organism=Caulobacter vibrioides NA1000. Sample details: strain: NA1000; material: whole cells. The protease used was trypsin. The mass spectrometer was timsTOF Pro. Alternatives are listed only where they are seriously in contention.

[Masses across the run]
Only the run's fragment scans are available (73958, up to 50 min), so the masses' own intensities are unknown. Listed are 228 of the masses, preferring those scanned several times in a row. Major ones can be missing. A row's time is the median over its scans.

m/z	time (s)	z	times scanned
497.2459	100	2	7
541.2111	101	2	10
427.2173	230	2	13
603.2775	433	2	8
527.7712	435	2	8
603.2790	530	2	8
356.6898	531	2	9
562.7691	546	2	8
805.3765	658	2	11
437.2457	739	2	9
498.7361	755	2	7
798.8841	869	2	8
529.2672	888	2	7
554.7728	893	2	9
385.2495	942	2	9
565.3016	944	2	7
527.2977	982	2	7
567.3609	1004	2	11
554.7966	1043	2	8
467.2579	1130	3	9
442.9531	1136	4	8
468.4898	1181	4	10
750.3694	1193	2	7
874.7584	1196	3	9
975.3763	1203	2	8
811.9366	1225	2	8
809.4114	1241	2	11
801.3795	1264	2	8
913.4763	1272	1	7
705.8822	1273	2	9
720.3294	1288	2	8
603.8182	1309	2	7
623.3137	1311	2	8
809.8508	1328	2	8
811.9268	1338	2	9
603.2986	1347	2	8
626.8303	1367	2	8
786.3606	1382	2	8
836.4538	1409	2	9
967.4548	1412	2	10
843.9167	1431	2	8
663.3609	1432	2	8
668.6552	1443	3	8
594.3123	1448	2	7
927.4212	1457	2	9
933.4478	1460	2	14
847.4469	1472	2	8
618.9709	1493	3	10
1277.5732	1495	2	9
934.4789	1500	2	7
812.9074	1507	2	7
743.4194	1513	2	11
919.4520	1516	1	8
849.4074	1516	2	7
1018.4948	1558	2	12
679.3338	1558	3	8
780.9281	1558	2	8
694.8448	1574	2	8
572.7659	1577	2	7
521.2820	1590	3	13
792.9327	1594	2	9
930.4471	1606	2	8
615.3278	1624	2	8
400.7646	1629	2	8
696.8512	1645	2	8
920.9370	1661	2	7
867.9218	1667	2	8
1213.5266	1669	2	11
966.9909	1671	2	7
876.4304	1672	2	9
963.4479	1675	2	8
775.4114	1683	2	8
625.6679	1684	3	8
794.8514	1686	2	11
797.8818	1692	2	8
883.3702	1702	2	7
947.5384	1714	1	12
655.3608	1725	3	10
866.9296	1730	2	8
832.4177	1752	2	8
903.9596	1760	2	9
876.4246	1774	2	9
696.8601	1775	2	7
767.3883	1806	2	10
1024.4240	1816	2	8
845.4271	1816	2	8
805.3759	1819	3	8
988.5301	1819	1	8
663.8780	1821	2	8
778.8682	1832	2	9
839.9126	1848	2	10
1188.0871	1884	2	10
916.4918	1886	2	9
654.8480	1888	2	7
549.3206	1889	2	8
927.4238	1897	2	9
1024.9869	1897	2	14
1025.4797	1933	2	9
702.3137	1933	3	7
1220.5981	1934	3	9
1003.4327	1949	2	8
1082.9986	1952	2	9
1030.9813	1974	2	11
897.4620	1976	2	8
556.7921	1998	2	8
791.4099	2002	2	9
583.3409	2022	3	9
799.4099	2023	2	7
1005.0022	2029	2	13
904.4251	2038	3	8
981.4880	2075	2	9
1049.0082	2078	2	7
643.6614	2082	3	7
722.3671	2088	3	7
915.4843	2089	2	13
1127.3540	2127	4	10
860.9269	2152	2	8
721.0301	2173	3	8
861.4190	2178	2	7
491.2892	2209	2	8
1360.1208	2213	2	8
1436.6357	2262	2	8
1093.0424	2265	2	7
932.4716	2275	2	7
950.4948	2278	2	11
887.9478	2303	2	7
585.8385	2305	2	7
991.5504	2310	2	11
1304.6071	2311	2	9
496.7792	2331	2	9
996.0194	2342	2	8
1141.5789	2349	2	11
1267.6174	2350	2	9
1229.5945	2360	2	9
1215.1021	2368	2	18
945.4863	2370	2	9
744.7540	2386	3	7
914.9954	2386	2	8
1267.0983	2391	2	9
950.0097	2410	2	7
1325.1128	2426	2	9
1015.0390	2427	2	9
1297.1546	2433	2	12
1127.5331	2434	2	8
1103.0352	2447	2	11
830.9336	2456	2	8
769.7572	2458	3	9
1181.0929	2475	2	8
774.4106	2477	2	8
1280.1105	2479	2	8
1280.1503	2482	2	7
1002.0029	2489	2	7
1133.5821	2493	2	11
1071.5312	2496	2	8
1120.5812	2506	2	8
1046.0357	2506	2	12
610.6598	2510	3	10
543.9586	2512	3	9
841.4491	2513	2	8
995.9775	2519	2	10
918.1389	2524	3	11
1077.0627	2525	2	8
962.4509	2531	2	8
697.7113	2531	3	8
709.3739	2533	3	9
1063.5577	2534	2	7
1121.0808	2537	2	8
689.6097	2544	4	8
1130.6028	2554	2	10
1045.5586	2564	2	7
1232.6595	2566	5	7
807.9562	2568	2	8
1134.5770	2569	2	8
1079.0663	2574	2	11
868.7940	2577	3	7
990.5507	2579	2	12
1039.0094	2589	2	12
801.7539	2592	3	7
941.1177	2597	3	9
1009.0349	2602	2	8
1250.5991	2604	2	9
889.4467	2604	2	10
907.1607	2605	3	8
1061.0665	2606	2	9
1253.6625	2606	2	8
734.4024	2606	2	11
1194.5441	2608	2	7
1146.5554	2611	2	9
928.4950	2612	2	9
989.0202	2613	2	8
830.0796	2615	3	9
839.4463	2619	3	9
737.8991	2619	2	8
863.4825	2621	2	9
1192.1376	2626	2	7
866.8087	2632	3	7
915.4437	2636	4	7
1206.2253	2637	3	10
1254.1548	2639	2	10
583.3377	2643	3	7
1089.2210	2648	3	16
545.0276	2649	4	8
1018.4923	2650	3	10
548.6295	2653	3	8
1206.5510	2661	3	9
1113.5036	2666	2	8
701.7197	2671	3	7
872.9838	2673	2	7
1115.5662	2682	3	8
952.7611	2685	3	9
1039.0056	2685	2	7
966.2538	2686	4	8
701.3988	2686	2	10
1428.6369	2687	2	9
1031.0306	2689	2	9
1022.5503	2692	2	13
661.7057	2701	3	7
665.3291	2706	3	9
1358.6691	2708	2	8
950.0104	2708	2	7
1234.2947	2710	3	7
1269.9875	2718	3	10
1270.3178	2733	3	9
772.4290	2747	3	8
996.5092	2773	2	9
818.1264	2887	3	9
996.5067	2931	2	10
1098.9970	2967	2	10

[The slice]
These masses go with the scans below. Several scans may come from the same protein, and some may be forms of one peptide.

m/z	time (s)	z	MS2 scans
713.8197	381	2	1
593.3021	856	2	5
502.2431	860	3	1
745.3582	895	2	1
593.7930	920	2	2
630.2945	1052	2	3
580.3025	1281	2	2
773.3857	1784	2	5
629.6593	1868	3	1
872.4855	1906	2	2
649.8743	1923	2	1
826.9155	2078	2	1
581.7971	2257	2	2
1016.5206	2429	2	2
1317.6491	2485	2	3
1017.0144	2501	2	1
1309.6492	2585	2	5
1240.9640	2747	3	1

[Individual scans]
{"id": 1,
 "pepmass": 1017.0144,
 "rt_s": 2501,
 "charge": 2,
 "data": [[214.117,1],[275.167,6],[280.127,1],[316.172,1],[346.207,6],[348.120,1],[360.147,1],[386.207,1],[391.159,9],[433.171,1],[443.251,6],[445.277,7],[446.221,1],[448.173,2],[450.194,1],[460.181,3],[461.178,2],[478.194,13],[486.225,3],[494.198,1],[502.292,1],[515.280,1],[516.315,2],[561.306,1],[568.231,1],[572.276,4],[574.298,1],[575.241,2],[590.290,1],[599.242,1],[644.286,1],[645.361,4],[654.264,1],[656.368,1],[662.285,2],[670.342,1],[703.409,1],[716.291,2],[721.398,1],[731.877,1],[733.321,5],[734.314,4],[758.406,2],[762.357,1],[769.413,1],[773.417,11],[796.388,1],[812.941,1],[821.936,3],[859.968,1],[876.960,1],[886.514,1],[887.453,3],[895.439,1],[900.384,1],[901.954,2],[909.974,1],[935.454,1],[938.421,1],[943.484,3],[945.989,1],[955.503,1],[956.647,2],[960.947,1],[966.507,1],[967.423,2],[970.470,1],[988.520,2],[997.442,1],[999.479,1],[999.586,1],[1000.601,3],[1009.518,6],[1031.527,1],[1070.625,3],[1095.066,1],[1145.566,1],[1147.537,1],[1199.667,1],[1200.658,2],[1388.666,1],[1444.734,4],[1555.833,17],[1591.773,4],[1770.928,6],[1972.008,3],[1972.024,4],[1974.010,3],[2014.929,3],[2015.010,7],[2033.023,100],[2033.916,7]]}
What each peak is: 275.17 [y3 +AGK], 346.21 [y4 +A], 445.28 [y5 +V], 516.32 [y6 +A], 645.36 [y7 +Q[Deamidated]], 773.42 [y8 +Q], 886.51 [y9 +L], 999.59 [y10 +L], 1070.63 [y11 +A], 1199.67 [y12 +E], 1555.83 [y16], 821.94 [y17^2 +S], 1770.93 [y18 +Q], 943.48 [y19^2 +D], 391.16 [b3 +FDQ], 478.19 [b4 +S], 575.24 [b5 +P], 662.29 [b6 +S], 733.32 [b7 +A], 1147.54 [b11], 1388.67 [b13 +LQ], 769.41 [y16-H2O^2], 812.94 [y17-H2O^2], 876.96 [y18-H2O^2], 460.18 [b4-H2O], 716.29 [b7-NH3], 2033.02 [p]
Peptide candidates:
  FDQSPSATEALLQQ[Deamidated]AVAAGK: 95%

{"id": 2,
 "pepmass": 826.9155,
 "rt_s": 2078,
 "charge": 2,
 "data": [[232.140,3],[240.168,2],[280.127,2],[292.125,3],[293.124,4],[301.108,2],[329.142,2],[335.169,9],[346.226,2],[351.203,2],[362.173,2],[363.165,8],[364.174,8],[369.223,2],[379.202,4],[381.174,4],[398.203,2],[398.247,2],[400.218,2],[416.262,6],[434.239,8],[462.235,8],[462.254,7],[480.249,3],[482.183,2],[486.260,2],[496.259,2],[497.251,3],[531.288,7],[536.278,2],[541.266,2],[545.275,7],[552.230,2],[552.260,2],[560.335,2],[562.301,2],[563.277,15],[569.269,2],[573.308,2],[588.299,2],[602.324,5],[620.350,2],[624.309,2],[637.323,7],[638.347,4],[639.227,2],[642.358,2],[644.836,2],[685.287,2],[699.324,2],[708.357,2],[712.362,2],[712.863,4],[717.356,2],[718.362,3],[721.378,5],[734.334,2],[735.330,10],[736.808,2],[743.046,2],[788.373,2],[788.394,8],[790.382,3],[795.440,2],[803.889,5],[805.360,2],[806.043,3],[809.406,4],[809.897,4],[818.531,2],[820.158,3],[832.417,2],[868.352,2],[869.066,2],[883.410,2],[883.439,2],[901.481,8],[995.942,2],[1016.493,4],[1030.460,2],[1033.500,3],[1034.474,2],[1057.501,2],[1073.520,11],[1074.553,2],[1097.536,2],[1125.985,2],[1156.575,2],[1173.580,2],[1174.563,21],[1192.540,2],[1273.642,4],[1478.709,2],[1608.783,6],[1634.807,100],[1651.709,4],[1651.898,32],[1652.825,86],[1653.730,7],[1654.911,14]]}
What each peak is: 232.14 [y2 +GR], 416.26 [y4 +AL], 531.29 [y5 +D], 602.32 [y6 +A], 717.36 [y7 +D], 788.39 [y8 +A], 901.48 [y9 +L], 1016.49 [y10 +D], 1073.52 [y11 +G], 1174.56 [y12 +T], 1273.64 [y13 +V], 721.38 [y15^2 +PA], 637.32 [b7], 1478.71 [b16], 1156.58 [y12-H2O], 712.36 [y15-H2O^2], 712.86 [y15-NH3^2], 292.13 [b3-NH3], 363.17 [b4-NH3], 462.24 [b5-NH3], 562.30 [b6-H2O], 563.28 [b6-NH3], 734.33 [b8-H2O], 735.33 [b8-NH3], 1033.50 [b11-H2O], 1034.47 [b11-NH3], 1652.83 [p], 351.20 [internal T[Dehydrated]PAV]
Peptide candidates:
  QT[Dehydrated]PAVTGDLADADALGR: 85%
  other: 15%

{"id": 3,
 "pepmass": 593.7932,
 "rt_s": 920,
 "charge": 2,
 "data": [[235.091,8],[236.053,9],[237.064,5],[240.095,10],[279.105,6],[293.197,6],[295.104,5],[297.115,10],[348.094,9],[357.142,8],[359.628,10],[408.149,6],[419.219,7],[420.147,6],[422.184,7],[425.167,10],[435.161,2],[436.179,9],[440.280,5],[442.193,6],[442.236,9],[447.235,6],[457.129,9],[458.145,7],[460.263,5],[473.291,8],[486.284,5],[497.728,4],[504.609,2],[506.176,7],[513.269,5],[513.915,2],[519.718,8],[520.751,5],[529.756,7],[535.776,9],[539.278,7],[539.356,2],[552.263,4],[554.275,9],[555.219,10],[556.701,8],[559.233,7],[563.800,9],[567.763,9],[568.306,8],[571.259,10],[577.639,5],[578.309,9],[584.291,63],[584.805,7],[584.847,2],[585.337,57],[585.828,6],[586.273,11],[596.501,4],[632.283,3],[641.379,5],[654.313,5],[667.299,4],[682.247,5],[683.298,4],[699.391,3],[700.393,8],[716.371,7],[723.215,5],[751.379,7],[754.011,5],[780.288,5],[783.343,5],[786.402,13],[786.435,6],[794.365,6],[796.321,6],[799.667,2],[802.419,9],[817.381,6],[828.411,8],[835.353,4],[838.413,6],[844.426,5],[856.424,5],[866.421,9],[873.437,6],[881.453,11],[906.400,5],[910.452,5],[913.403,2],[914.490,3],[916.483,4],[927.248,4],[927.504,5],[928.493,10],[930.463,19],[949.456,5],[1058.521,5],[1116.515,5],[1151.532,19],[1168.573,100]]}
What each peak is: 585.34 [y5], 699.39 [y6 +N], 786.40 [y7 +S], 873.44 [y8 +S], 930.46 [y9 +G], 1058.52 [y10 +Q], 529.76 [y10^2], 913.40 [b9], 568.31 [y5-NH3], 856.42 [y8-NH3], 520.75 [y10-H2O^2], 240.10 [b2-NH3], 297.12 [b3-NH3], 796.32 [b8-H2O]
Peptide candidates:
  QQGSSNPN[Deamidated]VVR: 90%

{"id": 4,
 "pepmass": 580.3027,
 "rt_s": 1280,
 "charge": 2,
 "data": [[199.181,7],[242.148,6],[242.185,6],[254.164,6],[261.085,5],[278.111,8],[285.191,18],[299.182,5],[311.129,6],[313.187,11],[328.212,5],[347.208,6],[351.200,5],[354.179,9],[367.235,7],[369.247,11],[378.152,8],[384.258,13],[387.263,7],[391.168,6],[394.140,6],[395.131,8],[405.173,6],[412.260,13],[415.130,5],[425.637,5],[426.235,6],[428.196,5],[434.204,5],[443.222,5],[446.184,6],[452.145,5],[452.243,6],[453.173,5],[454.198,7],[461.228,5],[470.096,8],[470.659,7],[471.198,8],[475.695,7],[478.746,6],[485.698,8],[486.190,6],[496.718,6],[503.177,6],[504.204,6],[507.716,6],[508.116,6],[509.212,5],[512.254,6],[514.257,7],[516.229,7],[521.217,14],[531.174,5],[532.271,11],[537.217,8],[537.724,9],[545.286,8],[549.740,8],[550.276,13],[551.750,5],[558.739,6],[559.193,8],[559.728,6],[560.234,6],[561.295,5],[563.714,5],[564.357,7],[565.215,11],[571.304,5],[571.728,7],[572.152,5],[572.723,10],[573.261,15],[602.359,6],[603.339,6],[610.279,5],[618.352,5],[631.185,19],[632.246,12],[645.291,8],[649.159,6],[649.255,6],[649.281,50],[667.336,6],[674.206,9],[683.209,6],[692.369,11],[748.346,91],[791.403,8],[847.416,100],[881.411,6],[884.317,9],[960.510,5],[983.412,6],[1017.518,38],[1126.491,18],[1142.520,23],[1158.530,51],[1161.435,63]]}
What each peak is: 521.22 [y5], 649.28 [y6 +Q], 748.35 [y7 +V], 847.42 [y8 +V], 960.51 [y9 +L], 1017.52 [y10 +G], 313.19 [b4], 412.26 [b5 +V], 632.25 [y6-NH3], 285.19 [a4], 384.26 [a5], 571.30 [p-H2O^2], 242.15 [internal AGL], 369.25 [internal GLVV]
Peptide candidates:
  AAGLVVQSDDGK: 99%

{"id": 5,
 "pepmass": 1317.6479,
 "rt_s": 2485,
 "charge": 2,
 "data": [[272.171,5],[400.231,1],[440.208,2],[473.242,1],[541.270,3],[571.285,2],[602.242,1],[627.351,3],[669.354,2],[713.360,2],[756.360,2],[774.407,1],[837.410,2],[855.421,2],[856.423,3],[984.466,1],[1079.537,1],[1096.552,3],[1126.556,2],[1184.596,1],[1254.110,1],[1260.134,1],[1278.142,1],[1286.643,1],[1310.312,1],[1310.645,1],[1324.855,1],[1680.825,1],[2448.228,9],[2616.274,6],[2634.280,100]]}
What each peak is: 272.17 [y2 +PR], 400.23 [y3 +Q], 627.35 [y5 +NL], 774.41 [y6 +M[Oxidation]], 1126.56 [y21^2], 2448.23 [y23 +PV], 1260.13 [y24^2 +A], 440.21 [b5], 541.27 [b6 +T], 756.36 [b8 +NT], 855.42 [b9 +V], 1096.55 [b12 +GAI], 837.41 [b9-H2O], 1079.54 [b12-NH3], 1680.83 [b18-NH3], 2634.28 [p]
Peptide candidates:
  DAPVGTNTVGAISAINDTYM[Oxidation]NLQPR: 99%

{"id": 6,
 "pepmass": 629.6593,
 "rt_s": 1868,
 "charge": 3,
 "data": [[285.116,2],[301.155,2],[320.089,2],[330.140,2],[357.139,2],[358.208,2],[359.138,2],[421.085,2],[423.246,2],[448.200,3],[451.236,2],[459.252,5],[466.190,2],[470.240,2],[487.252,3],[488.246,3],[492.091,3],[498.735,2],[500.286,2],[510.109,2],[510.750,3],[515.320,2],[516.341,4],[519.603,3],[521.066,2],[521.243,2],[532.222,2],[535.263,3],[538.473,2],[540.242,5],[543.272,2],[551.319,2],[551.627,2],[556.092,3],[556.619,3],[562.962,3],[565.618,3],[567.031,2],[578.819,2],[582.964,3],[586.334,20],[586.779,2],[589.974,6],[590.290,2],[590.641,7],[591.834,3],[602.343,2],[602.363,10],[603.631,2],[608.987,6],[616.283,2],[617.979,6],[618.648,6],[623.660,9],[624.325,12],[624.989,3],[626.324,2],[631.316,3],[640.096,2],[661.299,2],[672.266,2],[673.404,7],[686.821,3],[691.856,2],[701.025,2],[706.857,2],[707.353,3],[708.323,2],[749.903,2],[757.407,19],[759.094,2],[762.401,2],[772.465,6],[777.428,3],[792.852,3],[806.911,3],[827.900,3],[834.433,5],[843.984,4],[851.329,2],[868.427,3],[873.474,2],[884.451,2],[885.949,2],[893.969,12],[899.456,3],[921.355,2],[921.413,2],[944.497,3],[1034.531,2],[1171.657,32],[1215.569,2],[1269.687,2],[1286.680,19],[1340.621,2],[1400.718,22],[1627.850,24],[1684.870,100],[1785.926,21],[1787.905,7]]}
What each peak is: 602.36 [y5], 673.40 [y6 +A], 772.47 [y7 +V], 1171.66 [y11], 586.33 [y11^2], 1286.68 [y12 +D], 1400.72 [y13 +N], 757.41 [y14^2 +L], 1627.85 [y15 +N], 1684.87 [y16 +G], 1785.93 [y17 +T], 487.25 [b5], 686.82 [b14^2], 691.86 [y13-H2O^2], 834.43 [y16-NH3^2], 884.45 [y17-H2O^2], 357.14 [b4-NH3], 623.66 [p-H2O^3]
Peptide candidates:
  TTGNLNDARGDVASLNLR: 99%

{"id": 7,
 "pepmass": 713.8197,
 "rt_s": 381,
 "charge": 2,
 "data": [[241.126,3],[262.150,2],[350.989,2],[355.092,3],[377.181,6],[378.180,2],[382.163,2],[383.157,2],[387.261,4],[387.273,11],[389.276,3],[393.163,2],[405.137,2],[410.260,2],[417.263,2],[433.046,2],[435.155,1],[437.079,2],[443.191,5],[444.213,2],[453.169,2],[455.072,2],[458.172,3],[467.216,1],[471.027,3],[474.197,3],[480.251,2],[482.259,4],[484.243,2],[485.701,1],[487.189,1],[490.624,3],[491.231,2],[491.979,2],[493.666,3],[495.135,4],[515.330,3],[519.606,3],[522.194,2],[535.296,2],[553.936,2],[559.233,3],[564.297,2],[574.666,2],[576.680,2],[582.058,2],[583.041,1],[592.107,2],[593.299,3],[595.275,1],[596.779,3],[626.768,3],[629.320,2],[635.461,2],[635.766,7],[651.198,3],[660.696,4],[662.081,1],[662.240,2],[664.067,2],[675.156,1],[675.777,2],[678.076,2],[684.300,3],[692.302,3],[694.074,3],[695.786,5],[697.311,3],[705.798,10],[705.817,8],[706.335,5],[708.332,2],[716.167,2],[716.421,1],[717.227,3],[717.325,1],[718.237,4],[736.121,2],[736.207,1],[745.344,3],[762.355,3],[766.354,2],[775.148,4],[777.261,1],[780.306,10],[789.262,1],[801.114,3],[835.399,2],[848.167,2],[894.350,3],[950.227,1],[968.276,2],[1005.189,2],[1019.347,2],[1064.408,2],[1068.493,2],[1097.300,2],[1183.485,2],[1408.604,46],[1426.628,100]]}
What each peak is: 262.15 [y2 +SR], 377.18 [y3 +D], 762.36 [y6 +DNR], 635.77 [y10^2], 780.31 [b6], 894.35 [b7 +N], 626.77 [b10^2 +RDS], 629.32 [y5-H2O], 1426.63 [p]
Peptide candidates:
  RETYDDNRDSR: 90%

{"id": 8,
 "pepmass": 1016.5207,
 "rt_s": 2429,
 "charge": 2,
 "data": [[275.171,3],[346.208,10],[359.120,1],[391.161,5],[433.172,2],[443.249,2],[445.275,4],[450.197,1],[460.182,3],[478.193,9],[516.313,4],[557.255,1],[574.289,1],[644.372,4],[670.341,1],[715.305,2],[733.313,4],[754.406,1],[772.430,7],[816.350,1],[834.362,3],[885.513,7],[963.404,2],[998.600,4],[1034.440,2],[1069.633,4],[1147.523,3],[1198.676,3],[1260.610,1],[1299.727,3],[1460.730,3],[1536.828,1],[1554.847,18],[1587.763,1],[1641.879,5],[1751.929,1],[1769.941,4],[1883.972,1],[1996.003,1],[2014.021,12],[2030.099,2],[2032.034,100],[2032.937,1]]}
Against scan 1, the neutral mass is about 0.99 Da lighter. Recurring here: scan 1's b3, b4, b7, b11, y3, y4, y5 and y6. Shifted by that mass: that scan's y7 to 644.37, y8 to 772.43, y9 to 885.51, y10 to 998.60, y11 to 1069.63.
What each peak is: 275.17 [y3 +AGK], 346.21 [y4 +A], 445.28 [y5 +V], 516.31 [y6 +A], 644.37 [y7 +Q], 772.43 [y8 +Q], 885.51 [y9 +L], 998.60 [y10 +L], 1069.63 [y11 +A], 1198.68 [y12 +E], 1299.73 [y13 +T], 1554.85 [y16 +PSA], 1641.88 [y17 +S], 1769.94 [y18 +Q], 391.16 [b3 +FDQ], 478.19 [b4 +S], 733.31 [b7 +PSA], 834.36 [b8 +T], 963.40 [b9 +E], 1034.44 [b10 +A], 1147.52 [b11 +L], 1260.61 [b12 +L], 1587.76 [b15 +QQA], 1536.83 [y16-H2O], 1751.93 [y18-H2O], 460.18 [b4-H2O], 715.31 [b7-H2O], 816.35 [b8-H2O], 450.20 [a4], 2032.03 [p], 557.26 [internal PSATEA]
Peptide candidates:
  FDQSPSATEALLQQAVAAGK: 99%

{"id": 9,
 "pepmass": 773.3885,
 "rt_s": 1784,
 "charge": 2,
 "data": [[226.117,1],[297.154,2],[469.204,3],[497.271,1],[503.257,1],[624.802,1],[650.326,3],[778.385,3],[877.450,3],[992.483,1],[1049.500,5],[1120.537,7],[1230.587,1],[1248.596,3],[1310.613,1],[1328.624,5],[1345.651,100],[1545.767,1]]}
What each peak is: 503.26 [y4], 650.33 [y5 +F], 778.39 [y6 +Q], 877.45 [y7 +V], 992.48 [y8 +D], 1049.50 [y9 +G], 1120.54 [y10 +A], 1248.60 [y11 +Q], 624.80 [y11^2], 1345.65 [y12 +P], 497.27 [b5], 1230.59 [y11-H2O], 1328.62 [y12-NH3], 1545.77 [p], 226.12 [internal PQ], 297.15 [internal PQA], 469.20 [internal PQAGD]
Peptide candidates:
  SIPQAGDVQFQEAR: 99%

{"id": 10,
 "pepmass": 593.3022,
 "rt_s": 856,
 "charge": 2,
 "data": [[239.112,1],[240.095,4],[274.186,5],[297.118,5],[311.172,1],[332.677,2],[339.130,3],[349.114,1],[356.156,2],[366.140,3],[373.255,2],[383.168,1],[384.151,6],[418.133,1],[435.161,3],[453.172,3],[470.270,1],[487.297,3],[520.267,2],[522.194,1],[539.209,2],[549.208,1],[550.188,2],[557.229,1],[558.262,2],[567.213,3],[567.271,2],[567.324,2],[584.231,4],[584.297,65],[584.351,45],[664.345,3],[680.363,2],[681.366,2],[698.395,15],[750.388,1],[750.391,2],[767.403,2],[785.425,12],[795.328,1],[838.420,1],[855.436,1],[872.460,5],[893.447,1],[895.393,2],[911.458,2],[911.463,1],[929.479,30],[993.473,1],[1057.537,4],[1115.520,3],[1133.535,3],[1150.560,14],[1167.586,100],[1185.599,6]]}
Relative to scan 3, the neutral mass is about 0.98 Da lighter. Moved by the same mass: that scan's y5 to 584.35, y6 to 698.40, y7 to 785.43, y8 to 872.46, y9 to 929.48.
What each peak is: 274.19 [y2 +VR], 373.26 [y3 +V], 487.30 [y4 +N], 584.35 [y5 +P], 698.40 [y6 +N], 785.43 [y7 +S], 872.46 [y8 +S], 929.48 [y9 +G], 1057.54 [y10 +Q], 470.27 [y4-NH3], 567.32 [y5-NH3], 681.37 [y6-NH3], 855.44 [y8-NH3], 911.46 [y9-H2O], 520.27 [y10-H2O^2], 239.11 [b2-H2O], 240.10 [b2-NH3], 297.12 [b3-NH3], 383.17 [b4-H2O], 384.15 [b4-NH3], 895.39 [b9-NH3], 993.47 [b10-H2O], 584.30 [p-H2O^2], 1185.60 [p], 311.17 [internal PNV]
Peptide candidates:
  QQGSSNPNVVR: 99%

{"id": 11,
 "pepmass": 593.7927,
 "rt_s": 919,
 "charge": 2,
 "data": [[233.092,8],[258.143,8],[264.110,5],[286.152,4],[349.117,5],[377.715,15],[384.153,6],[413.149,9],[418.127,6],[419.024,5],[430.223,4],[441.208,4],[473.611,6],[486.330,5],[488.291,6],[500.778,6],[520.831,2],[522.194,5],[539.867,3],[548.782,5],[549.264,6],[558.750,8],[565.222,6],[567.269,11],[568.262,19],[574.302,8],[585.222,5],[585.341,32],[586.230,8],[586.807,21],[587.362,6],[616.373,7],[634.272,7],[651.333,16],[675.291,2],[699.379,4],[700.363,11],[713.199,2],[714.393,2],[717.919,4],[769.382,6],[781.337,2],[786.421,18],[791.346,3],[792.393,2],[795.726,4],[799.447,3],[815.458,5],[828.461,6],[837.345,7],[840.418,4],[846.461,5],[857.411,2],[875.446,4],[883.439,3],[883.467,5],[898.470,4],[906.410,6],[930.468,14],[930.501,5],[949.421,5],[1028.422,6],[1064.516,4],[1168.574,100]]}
The same precursor as scan 3 and at about the same time. Recurring here: scan 3's y5, y6 and y9.
What each peak is: 488.29 [y4], 585.34 [y5 +P], 699.38 [y6 +N], 786.42 [y7 +S], 930.47 [y9 +GS], 769.38 [y7-NH3], 384.15 [b4-NH3], 585.22 [b6-NH3], 286.15 [a3]
Peptide candidates:
  QQGSSNPN[Deamidated]VVR: 90%

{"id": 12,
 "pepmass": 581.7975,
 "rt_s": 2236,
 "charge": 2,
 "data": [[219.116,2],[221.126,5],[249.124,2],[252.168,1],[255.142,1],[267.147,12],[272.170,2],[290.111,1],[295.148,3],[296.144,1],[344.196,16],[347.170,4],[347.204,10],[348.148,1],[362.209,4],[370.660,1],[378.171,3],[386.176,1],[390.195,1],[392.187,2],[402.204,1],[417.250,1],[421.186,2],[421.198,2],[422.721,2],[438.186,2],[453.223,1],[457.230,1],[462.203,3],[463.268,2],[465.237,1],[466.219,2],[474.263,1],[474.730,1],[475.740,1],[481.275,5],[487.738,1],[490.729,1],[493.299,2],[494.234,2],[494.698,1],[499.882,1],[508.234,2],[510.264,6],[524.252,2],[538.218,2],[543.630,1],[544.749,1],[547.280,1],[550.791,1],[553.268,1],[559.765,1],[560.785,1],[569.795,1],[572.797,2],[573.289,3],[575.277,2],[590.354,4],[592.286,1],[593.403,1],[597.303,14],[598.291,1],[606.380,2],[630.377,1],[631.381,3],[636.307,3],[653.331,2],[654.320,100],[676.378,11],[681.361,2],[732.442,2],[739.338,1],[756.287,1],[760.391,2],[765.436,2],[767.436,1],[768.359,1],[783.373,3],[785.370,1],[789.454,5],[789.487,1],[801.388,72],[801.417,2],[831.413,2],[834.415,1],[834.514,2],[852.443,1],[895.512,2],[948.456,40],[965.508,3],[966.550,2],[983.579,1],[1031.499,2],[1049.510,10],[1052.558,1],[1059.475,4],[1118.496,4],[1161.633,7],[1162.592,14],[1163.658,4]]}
What each peak is: 347.20 [y3 +TAR], 510.26 [y4 +Y], 597.30 [y5 +S], 654.32 [y6 +G], 801.39 [y7 +F], 948.46 [y8 +F], 474.73 [y8^2], 1049.51 [y9 +T], 362.21 [b3 +LTF], 653.33 [b6 +FGS], 636.31 [y6-H2O], 783.37 [y7-H2O], 392.19 [y7-H2O^2], 466.22 [y8-NH3^2], 1031.50 [y9-H2O], 344.20 [b3-H2O], 572.80 [p-H2O^2], 573.29 [p-NH3^2], 1162.59 [p], 249.12 [internal TF]
Peptide candidates:
  LTFFGSYTAR: 99%

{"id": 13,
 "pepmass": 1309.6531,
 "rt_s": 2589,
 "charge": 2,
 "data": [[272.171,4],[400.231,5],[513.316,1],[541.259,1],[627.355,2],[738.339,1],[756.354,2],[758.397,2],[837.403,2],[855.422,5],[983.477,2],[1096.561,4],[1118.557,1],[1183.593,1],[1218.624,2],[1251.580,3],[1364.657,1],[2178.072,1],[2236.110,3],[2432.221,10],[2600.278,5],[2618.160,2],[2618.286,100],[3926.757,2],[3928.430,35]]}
Against scan 5, the neutral mass is about 15.99 Da lighter. Recurring here: that scan's b6, b8, b9, b12, y2, y3 and y5. Moved by the same mass, divided by the ion's charge: scan 5's y21^2 to 1118.56, y23 to 2432.22.
What each peak is: 272.17 [y2 +PR], 400.23 [y3 +Q], 513.32 [y4 +L], 627.36 [y5 +N], 758.40 [y6 +M], 1251.58 [y10], 1364.66 [y11 +I], 2236.11 [y21], 1118.56 [y21^2], 2432.22 [y23 +PV], 541.26 [b6], 756.35 [b8 +NT], 855.42 [b9 +V], 983.48 [b11 +GA], 1096.56 [b12 +I], 1183.59 [b13 +S], 738.34 [b8-H2O], 837.40 [b9-H2O], 2618.29 [p]
Peptide candidates:
  DAPVGTNTVGAISAINDTYMNLQPR: 99%

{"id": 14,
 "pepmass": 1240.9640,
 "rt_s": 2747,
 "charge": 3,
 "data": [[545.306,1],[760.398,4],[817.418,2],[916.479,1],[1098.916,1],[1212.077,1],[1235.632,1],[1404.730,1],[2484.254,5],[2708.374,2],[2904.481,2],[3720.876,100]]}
What each peak is: 545.31 [y5], 760.40 [y7 +SQ], 817.42 [y8 +G], 916.48 [y9 +V], 1212.08 [b25^2], 2904.48 [b30], 3720.88 [p]
Peptide candidates:
  QAPAERPQSSGAGAGATSEEAQIVEAVIVVGSQIEGAR: 60%
  other: 40%

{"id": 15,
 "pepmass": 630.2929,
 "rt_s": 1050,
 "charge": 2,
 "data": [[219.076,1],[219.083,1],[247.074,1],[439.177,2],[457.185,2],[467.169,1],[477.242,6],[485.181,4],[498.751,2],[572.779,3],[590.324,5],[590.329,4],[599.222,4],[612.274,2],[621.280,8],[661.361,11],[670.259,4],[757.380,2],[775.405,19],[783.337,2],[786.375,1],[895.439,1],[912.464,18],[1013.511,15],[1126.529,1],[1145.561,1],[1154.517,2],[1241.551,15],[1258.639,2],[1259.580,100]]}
What each peak is: 477.24 [y4], 590.32 [y5 +I], 661.36 [y6 +A], 775.41 [y7 +N], 912.46 [y8 +H], 1013.51 [y9 +T], 572.78 [y10^2 +M], 247.07 [b2 +DM], 485.18 [b4 +TH], 599.22 [b5 +N], 670.26 [b6 +A], 783.34 [b7 +I], 895.44 [y8-NH3], 467.17 [b4-H2O], 219.08 [a2], 457.19 [a4], 1259.58 [p]
Peptide candidates:
  DMTHNAISNTR: 99%

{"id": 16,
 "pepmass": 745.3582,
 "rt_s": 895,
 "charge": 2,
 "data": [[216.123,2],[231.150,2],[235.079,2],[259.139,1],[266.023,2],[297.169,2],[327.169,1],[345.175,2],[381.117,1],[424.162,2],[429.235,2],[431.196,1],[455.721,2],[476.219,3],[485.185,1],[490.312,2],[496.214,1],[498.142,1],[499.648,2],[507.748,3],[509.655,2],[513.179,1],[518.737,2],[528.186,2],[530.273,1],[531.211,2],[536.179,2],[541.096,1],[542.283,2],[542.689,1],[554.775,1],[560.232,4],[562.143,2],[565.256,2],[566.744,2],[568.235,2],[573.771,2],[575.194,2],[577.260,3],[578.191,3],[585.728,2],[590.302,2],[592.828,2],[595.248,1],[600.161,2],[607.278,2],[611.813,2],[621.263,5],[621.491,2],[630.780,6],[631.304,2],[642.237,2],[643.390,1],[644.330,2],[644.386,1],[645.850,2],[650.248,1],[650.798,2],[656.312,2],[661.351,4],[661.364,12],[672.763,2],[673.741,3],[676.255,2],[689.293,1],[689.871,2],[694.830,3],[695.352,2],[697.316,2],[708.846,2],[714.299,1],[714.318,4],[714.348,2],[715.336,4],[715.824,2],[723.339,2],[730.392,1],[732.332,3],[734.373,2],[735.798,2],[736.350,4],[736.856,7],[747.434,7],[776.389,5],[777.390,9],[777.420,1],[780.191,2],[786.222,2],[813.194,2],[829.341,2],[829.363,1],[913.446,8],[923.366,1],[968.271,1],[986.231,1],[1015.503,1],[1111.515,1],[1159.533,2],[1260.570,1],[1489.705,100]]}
What each peak is: 661.36 [y6], 776.39 [y7 +N[Deamidated]], 913.45 [y8 +H], 507.75 [y9^2 +T], 1260.57 [y11 +DM], 630.78 [y11^2], 694.83 [y12^2 +K], 345.18 [b3 +TKD], 476.22 [b4 +M], 577.26 [b5 +T], 714.32 [b6 +H], 829.34 [b7 +N[Deamidated]], 259.14 [y2-NH3], 644.33 [y6-NH3], 327.17 [b3-H2O], 560.23 [b5-NH3], 736.35 [p-H2O^2], 1489.71 [p]
Peptide candidates:
  TKDMTHN[Deamidated]AISNTR: 99%

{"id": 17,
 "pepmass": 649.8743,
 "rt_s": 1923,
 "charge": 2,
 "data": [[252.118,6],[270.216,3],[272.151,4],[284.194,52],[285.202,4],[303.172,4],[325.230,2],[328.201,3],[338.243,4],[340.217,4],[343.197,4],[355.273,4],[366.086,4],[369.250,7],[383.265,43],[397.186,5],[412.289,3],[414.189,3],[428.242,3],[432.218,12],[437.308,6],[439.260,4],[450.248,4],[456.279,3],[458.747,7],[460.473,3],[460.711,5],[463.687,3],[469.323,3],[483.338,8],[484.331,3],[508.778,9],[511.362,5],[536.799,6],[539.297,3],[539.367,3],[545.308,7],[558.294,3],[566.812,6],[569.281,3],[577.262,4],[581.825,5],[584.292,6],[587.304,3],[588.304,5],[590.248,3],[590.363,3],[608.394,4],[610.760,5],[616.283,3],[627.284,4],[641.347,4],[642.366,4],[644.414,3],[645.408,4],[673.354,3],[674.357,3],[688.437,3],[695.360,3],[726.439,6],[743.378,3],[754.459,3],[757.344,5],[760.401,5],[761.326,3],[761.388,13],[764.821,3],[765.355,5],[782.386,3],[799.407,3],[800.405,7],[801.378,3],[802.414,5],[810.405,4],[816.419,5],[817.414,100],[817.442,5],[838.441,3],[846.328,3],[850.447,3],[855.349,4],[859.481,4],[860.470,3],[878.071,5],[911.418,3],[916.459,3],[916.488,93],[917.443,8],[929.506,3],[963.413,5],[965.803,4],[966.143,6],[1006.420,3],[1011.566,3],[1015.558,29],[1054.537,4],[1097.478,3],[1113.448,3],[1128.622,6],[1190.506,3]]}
What each peak is: 303.17 [y3 +GAR], 432.22 [y4 +E], 545.31 [y5 +I], 673.35 [y6 +Q], 760.40 [y7 +S], 817.41 [y8 +G], 916.49 [y9 +V], 458.75 [y9^2], 1015.56 [y10 +V], 1128.62 [y11 +I], 284.19 [b3 +AVI], 383.27 [b4 +V], 754.46 [b8], 743.38 [y7-NH3], 799.41 [y8-H2O], 800.41 [y8-NH3], 355.27 [a4], 343.20 [internal VVGS], 369.25 [internal IVVG]
Peptide candidates:
  AVIVVGSQIEGAR: 99%

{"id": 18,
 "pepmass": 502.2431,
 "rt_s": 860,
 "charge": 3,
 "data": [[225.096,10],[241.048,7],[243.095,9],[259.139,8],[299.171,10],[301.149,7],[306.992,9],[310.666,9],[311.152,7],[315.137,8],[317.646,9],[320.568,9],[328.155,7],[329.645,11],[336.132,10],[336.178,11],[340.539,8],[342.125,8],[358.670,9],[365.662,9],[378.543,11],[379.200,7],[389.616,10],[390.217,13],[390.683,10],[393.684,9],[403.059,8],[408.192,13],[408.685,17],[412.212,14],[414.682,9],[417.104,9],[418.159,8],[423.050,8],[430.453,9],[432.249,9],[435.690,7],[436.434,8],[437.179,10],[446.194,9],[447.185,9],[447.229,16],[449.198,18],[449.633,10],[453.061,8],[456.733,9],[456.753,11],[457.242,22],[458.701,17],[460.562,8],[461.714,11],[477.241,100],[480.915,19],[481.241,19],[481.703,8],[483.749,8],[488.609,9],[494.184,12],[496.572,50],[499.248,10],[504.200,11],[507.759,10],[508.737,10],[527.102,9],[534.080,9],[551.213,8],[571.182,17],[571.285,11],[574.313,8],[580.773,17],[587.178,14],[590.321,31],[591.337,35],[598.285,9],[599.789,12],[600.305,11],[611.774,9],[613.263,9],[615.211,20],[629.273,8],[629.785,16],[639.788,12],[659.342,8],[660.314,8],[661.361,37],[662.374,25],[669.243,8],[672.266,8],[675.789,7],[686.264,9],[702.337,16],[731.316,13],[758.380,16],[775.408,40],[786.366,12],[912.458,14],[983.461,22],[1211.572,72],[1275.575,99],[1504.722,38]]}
Relative to scan 16, the neutral mass is about 15.01 Da heavier. Shared peaks include scan 16's y6. Shifted by that mass, divided by the ion's charge: that scan's y11 to 1275.58, y12^2 to 702.34.
What each peak is: 390.22 [y3 +NTR], 477.24 [y4 +S], 590.32 [y5 +I], 661.36 [y6 +A], 775.41 [y7 +N], 912.46 [y8 +H], 456.73 [y8^2], 580.77 [y10^2 +M[Oxidation]T], 1275.58 [y11 +D], 702.34 [y12^2 +K], 365.66 [b6^2], 259.14 [y2-NH3], 758.38 [y7-NH3], 379.20 [y7-H2O^2], 1211.57 [y11-CH4SO], 629.79 [y11-NH3^2], 328.16 [b3-NH3], 449.20 [b8-H2O^2], 496.57 [p-NH3^3], 1504.72 [p], 299.17 [internal NAI]
Peptide candidates:
  TKDM[Oxidation]THNAISNTR: 99%

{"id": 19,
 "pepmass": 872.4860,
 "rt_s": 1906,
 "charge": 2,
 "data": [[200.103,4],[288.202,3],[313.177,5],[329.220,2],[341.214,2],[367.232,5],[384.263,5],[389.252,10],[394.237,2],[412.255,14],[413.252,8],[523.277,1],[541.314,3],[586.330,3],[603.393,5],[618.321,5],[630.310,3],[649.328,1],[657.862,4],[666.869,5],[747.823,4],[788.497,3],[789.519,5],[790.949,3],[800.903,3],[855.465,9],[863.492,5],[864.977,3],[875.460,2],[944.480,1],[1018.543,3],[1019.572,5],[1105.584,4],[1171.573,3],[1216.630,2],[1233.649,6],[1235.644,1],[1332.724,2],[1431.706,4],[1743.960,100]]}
Relative to scan 4, the neutral mass is about 584.37 Da heavier. Shared peaks include scan 4's b5. Moved by the same mass: that scan's y5 to 1105.58 (y10 here), y6 to 1233.65 (y11 here), y7 to 1332.72 (y12 here).
What each peak is: 288.20 [y2 +LR], 389.25 [y3 +T], 788.50 [y7], 1018.54 [y9 +DD], 1105.58 [y10 +S], 1233.65 [y11 +Q], 1332.72 [y12 +V], 666.87 [y12^2], 200.10 [b3 +AAG], 412.26 [b5 +LV], 1216.63 [y11-NH3], 657.86 [y12-H2O^2], 394.24 [b5-H2O], 384.26 [a5], 863.49 [p-H2O^2], 1743.96 [p]
Peptide candidates:
  AAGLVVQSDDGKTITLR: 99%

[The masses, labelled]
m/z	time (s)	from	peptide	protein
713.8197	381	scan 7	RETYDDNRDSR	TonB-dependent outer membrane receptor (A0A0H3C8G9)
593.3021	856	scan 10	QQGSSNPNVVR	TonB-dependent outer membrane receptor (A0A0H3C8G9)
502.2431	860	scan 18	TKDM[Oxidation]THNAISNTR	TonB-dependent outer membrane receptor (A0A0H3C8G9)
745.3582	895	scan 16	TKDMTHN[Deamidated]AISNTR	TonB-dependent outer membrane receptor (A0A0H3C8G9)
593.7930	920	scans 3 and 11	QQGSSNPN[Deamidated]VVR	TonB-dependent outer membrane receptor (A0A0H3C8G9)
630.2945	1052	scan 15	DMTHNAISNTR	TonB-dependent outer membrane receptor (A0A0H3C8G9)
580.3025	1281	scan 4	AAGLVVQSDDGK	TonB-dependent outer membrane receptor (A0A0H3C8G9)
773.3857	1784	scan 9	SIPQAGDVQFQEAR	TonB-dependent outer membrane receptor (A0A0H3C8G9)
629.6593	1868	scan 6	TTGNLNDARGDVASLNLR	TonB-dependent outer membrane receptor (A0A0H3C8G9)
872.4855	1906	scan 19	AAGLVVQSDDGKTITLR	TonB-dependent outer membrane receptor (A0A0H3C8G9)
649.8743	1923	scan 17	AVIVVGSQIEGAR	TonB-dependent outer membrane receptor (A0A0H3C8G9)
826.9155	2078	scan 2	QT[Dehydrated]PAVTGDLADADALGR	TonB-dependent outer membrane receptor (A0A0H3C8G9)
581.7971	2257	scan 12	LTFFGSYTAR	TonB-dependent outer membrane receptor (A0A0H3C8G9)
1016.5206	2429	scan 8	FDQSPSATEALLQQAVAAGK	TonB-dependent outer membrane receptor (A0A0H3C8G9)
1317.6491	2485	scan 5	DAPVGTNTVGAISAINDTYM[Oxidation]NLQPR	TonB-dependent outer membrane receptor (A0A0H3C8G9)
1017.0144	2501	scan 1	FDQSPSATEALLQQ[Deamidated]AVAAGK	TonB-dependent outer membrane receptor (A0A0H3C8G9)
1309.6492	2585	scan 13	DAPVGTNTVGAISAINDTYMNLQPR	TonB-dependent outer membrane receptor (A0A0H3C8G9)
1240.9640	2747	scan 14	QAPAERPQSSGAGAGATSEEAQIVEAVIVVGSQIEGAR (uncertain)	TonB-dependent outer membrane receptor (A0A0H3C8G9), if the peptide is right

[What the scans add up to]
- Scans 1, 2, 3, 4, 5, 6, 7, 8, 9, 10, 11, 12, 13, 15, 16, 17, 18 and 19: 13 peptides of TonB-dependent outer membrane receptor (CCNA_01034, A0A0H3C8G9). These scans cover residues 69-85, 89-105, 131-143, 172-203, 313-322, 568-580, 662-672, 881-916 and 949-968 of its 1094 residues. Scan 14 may belong here too.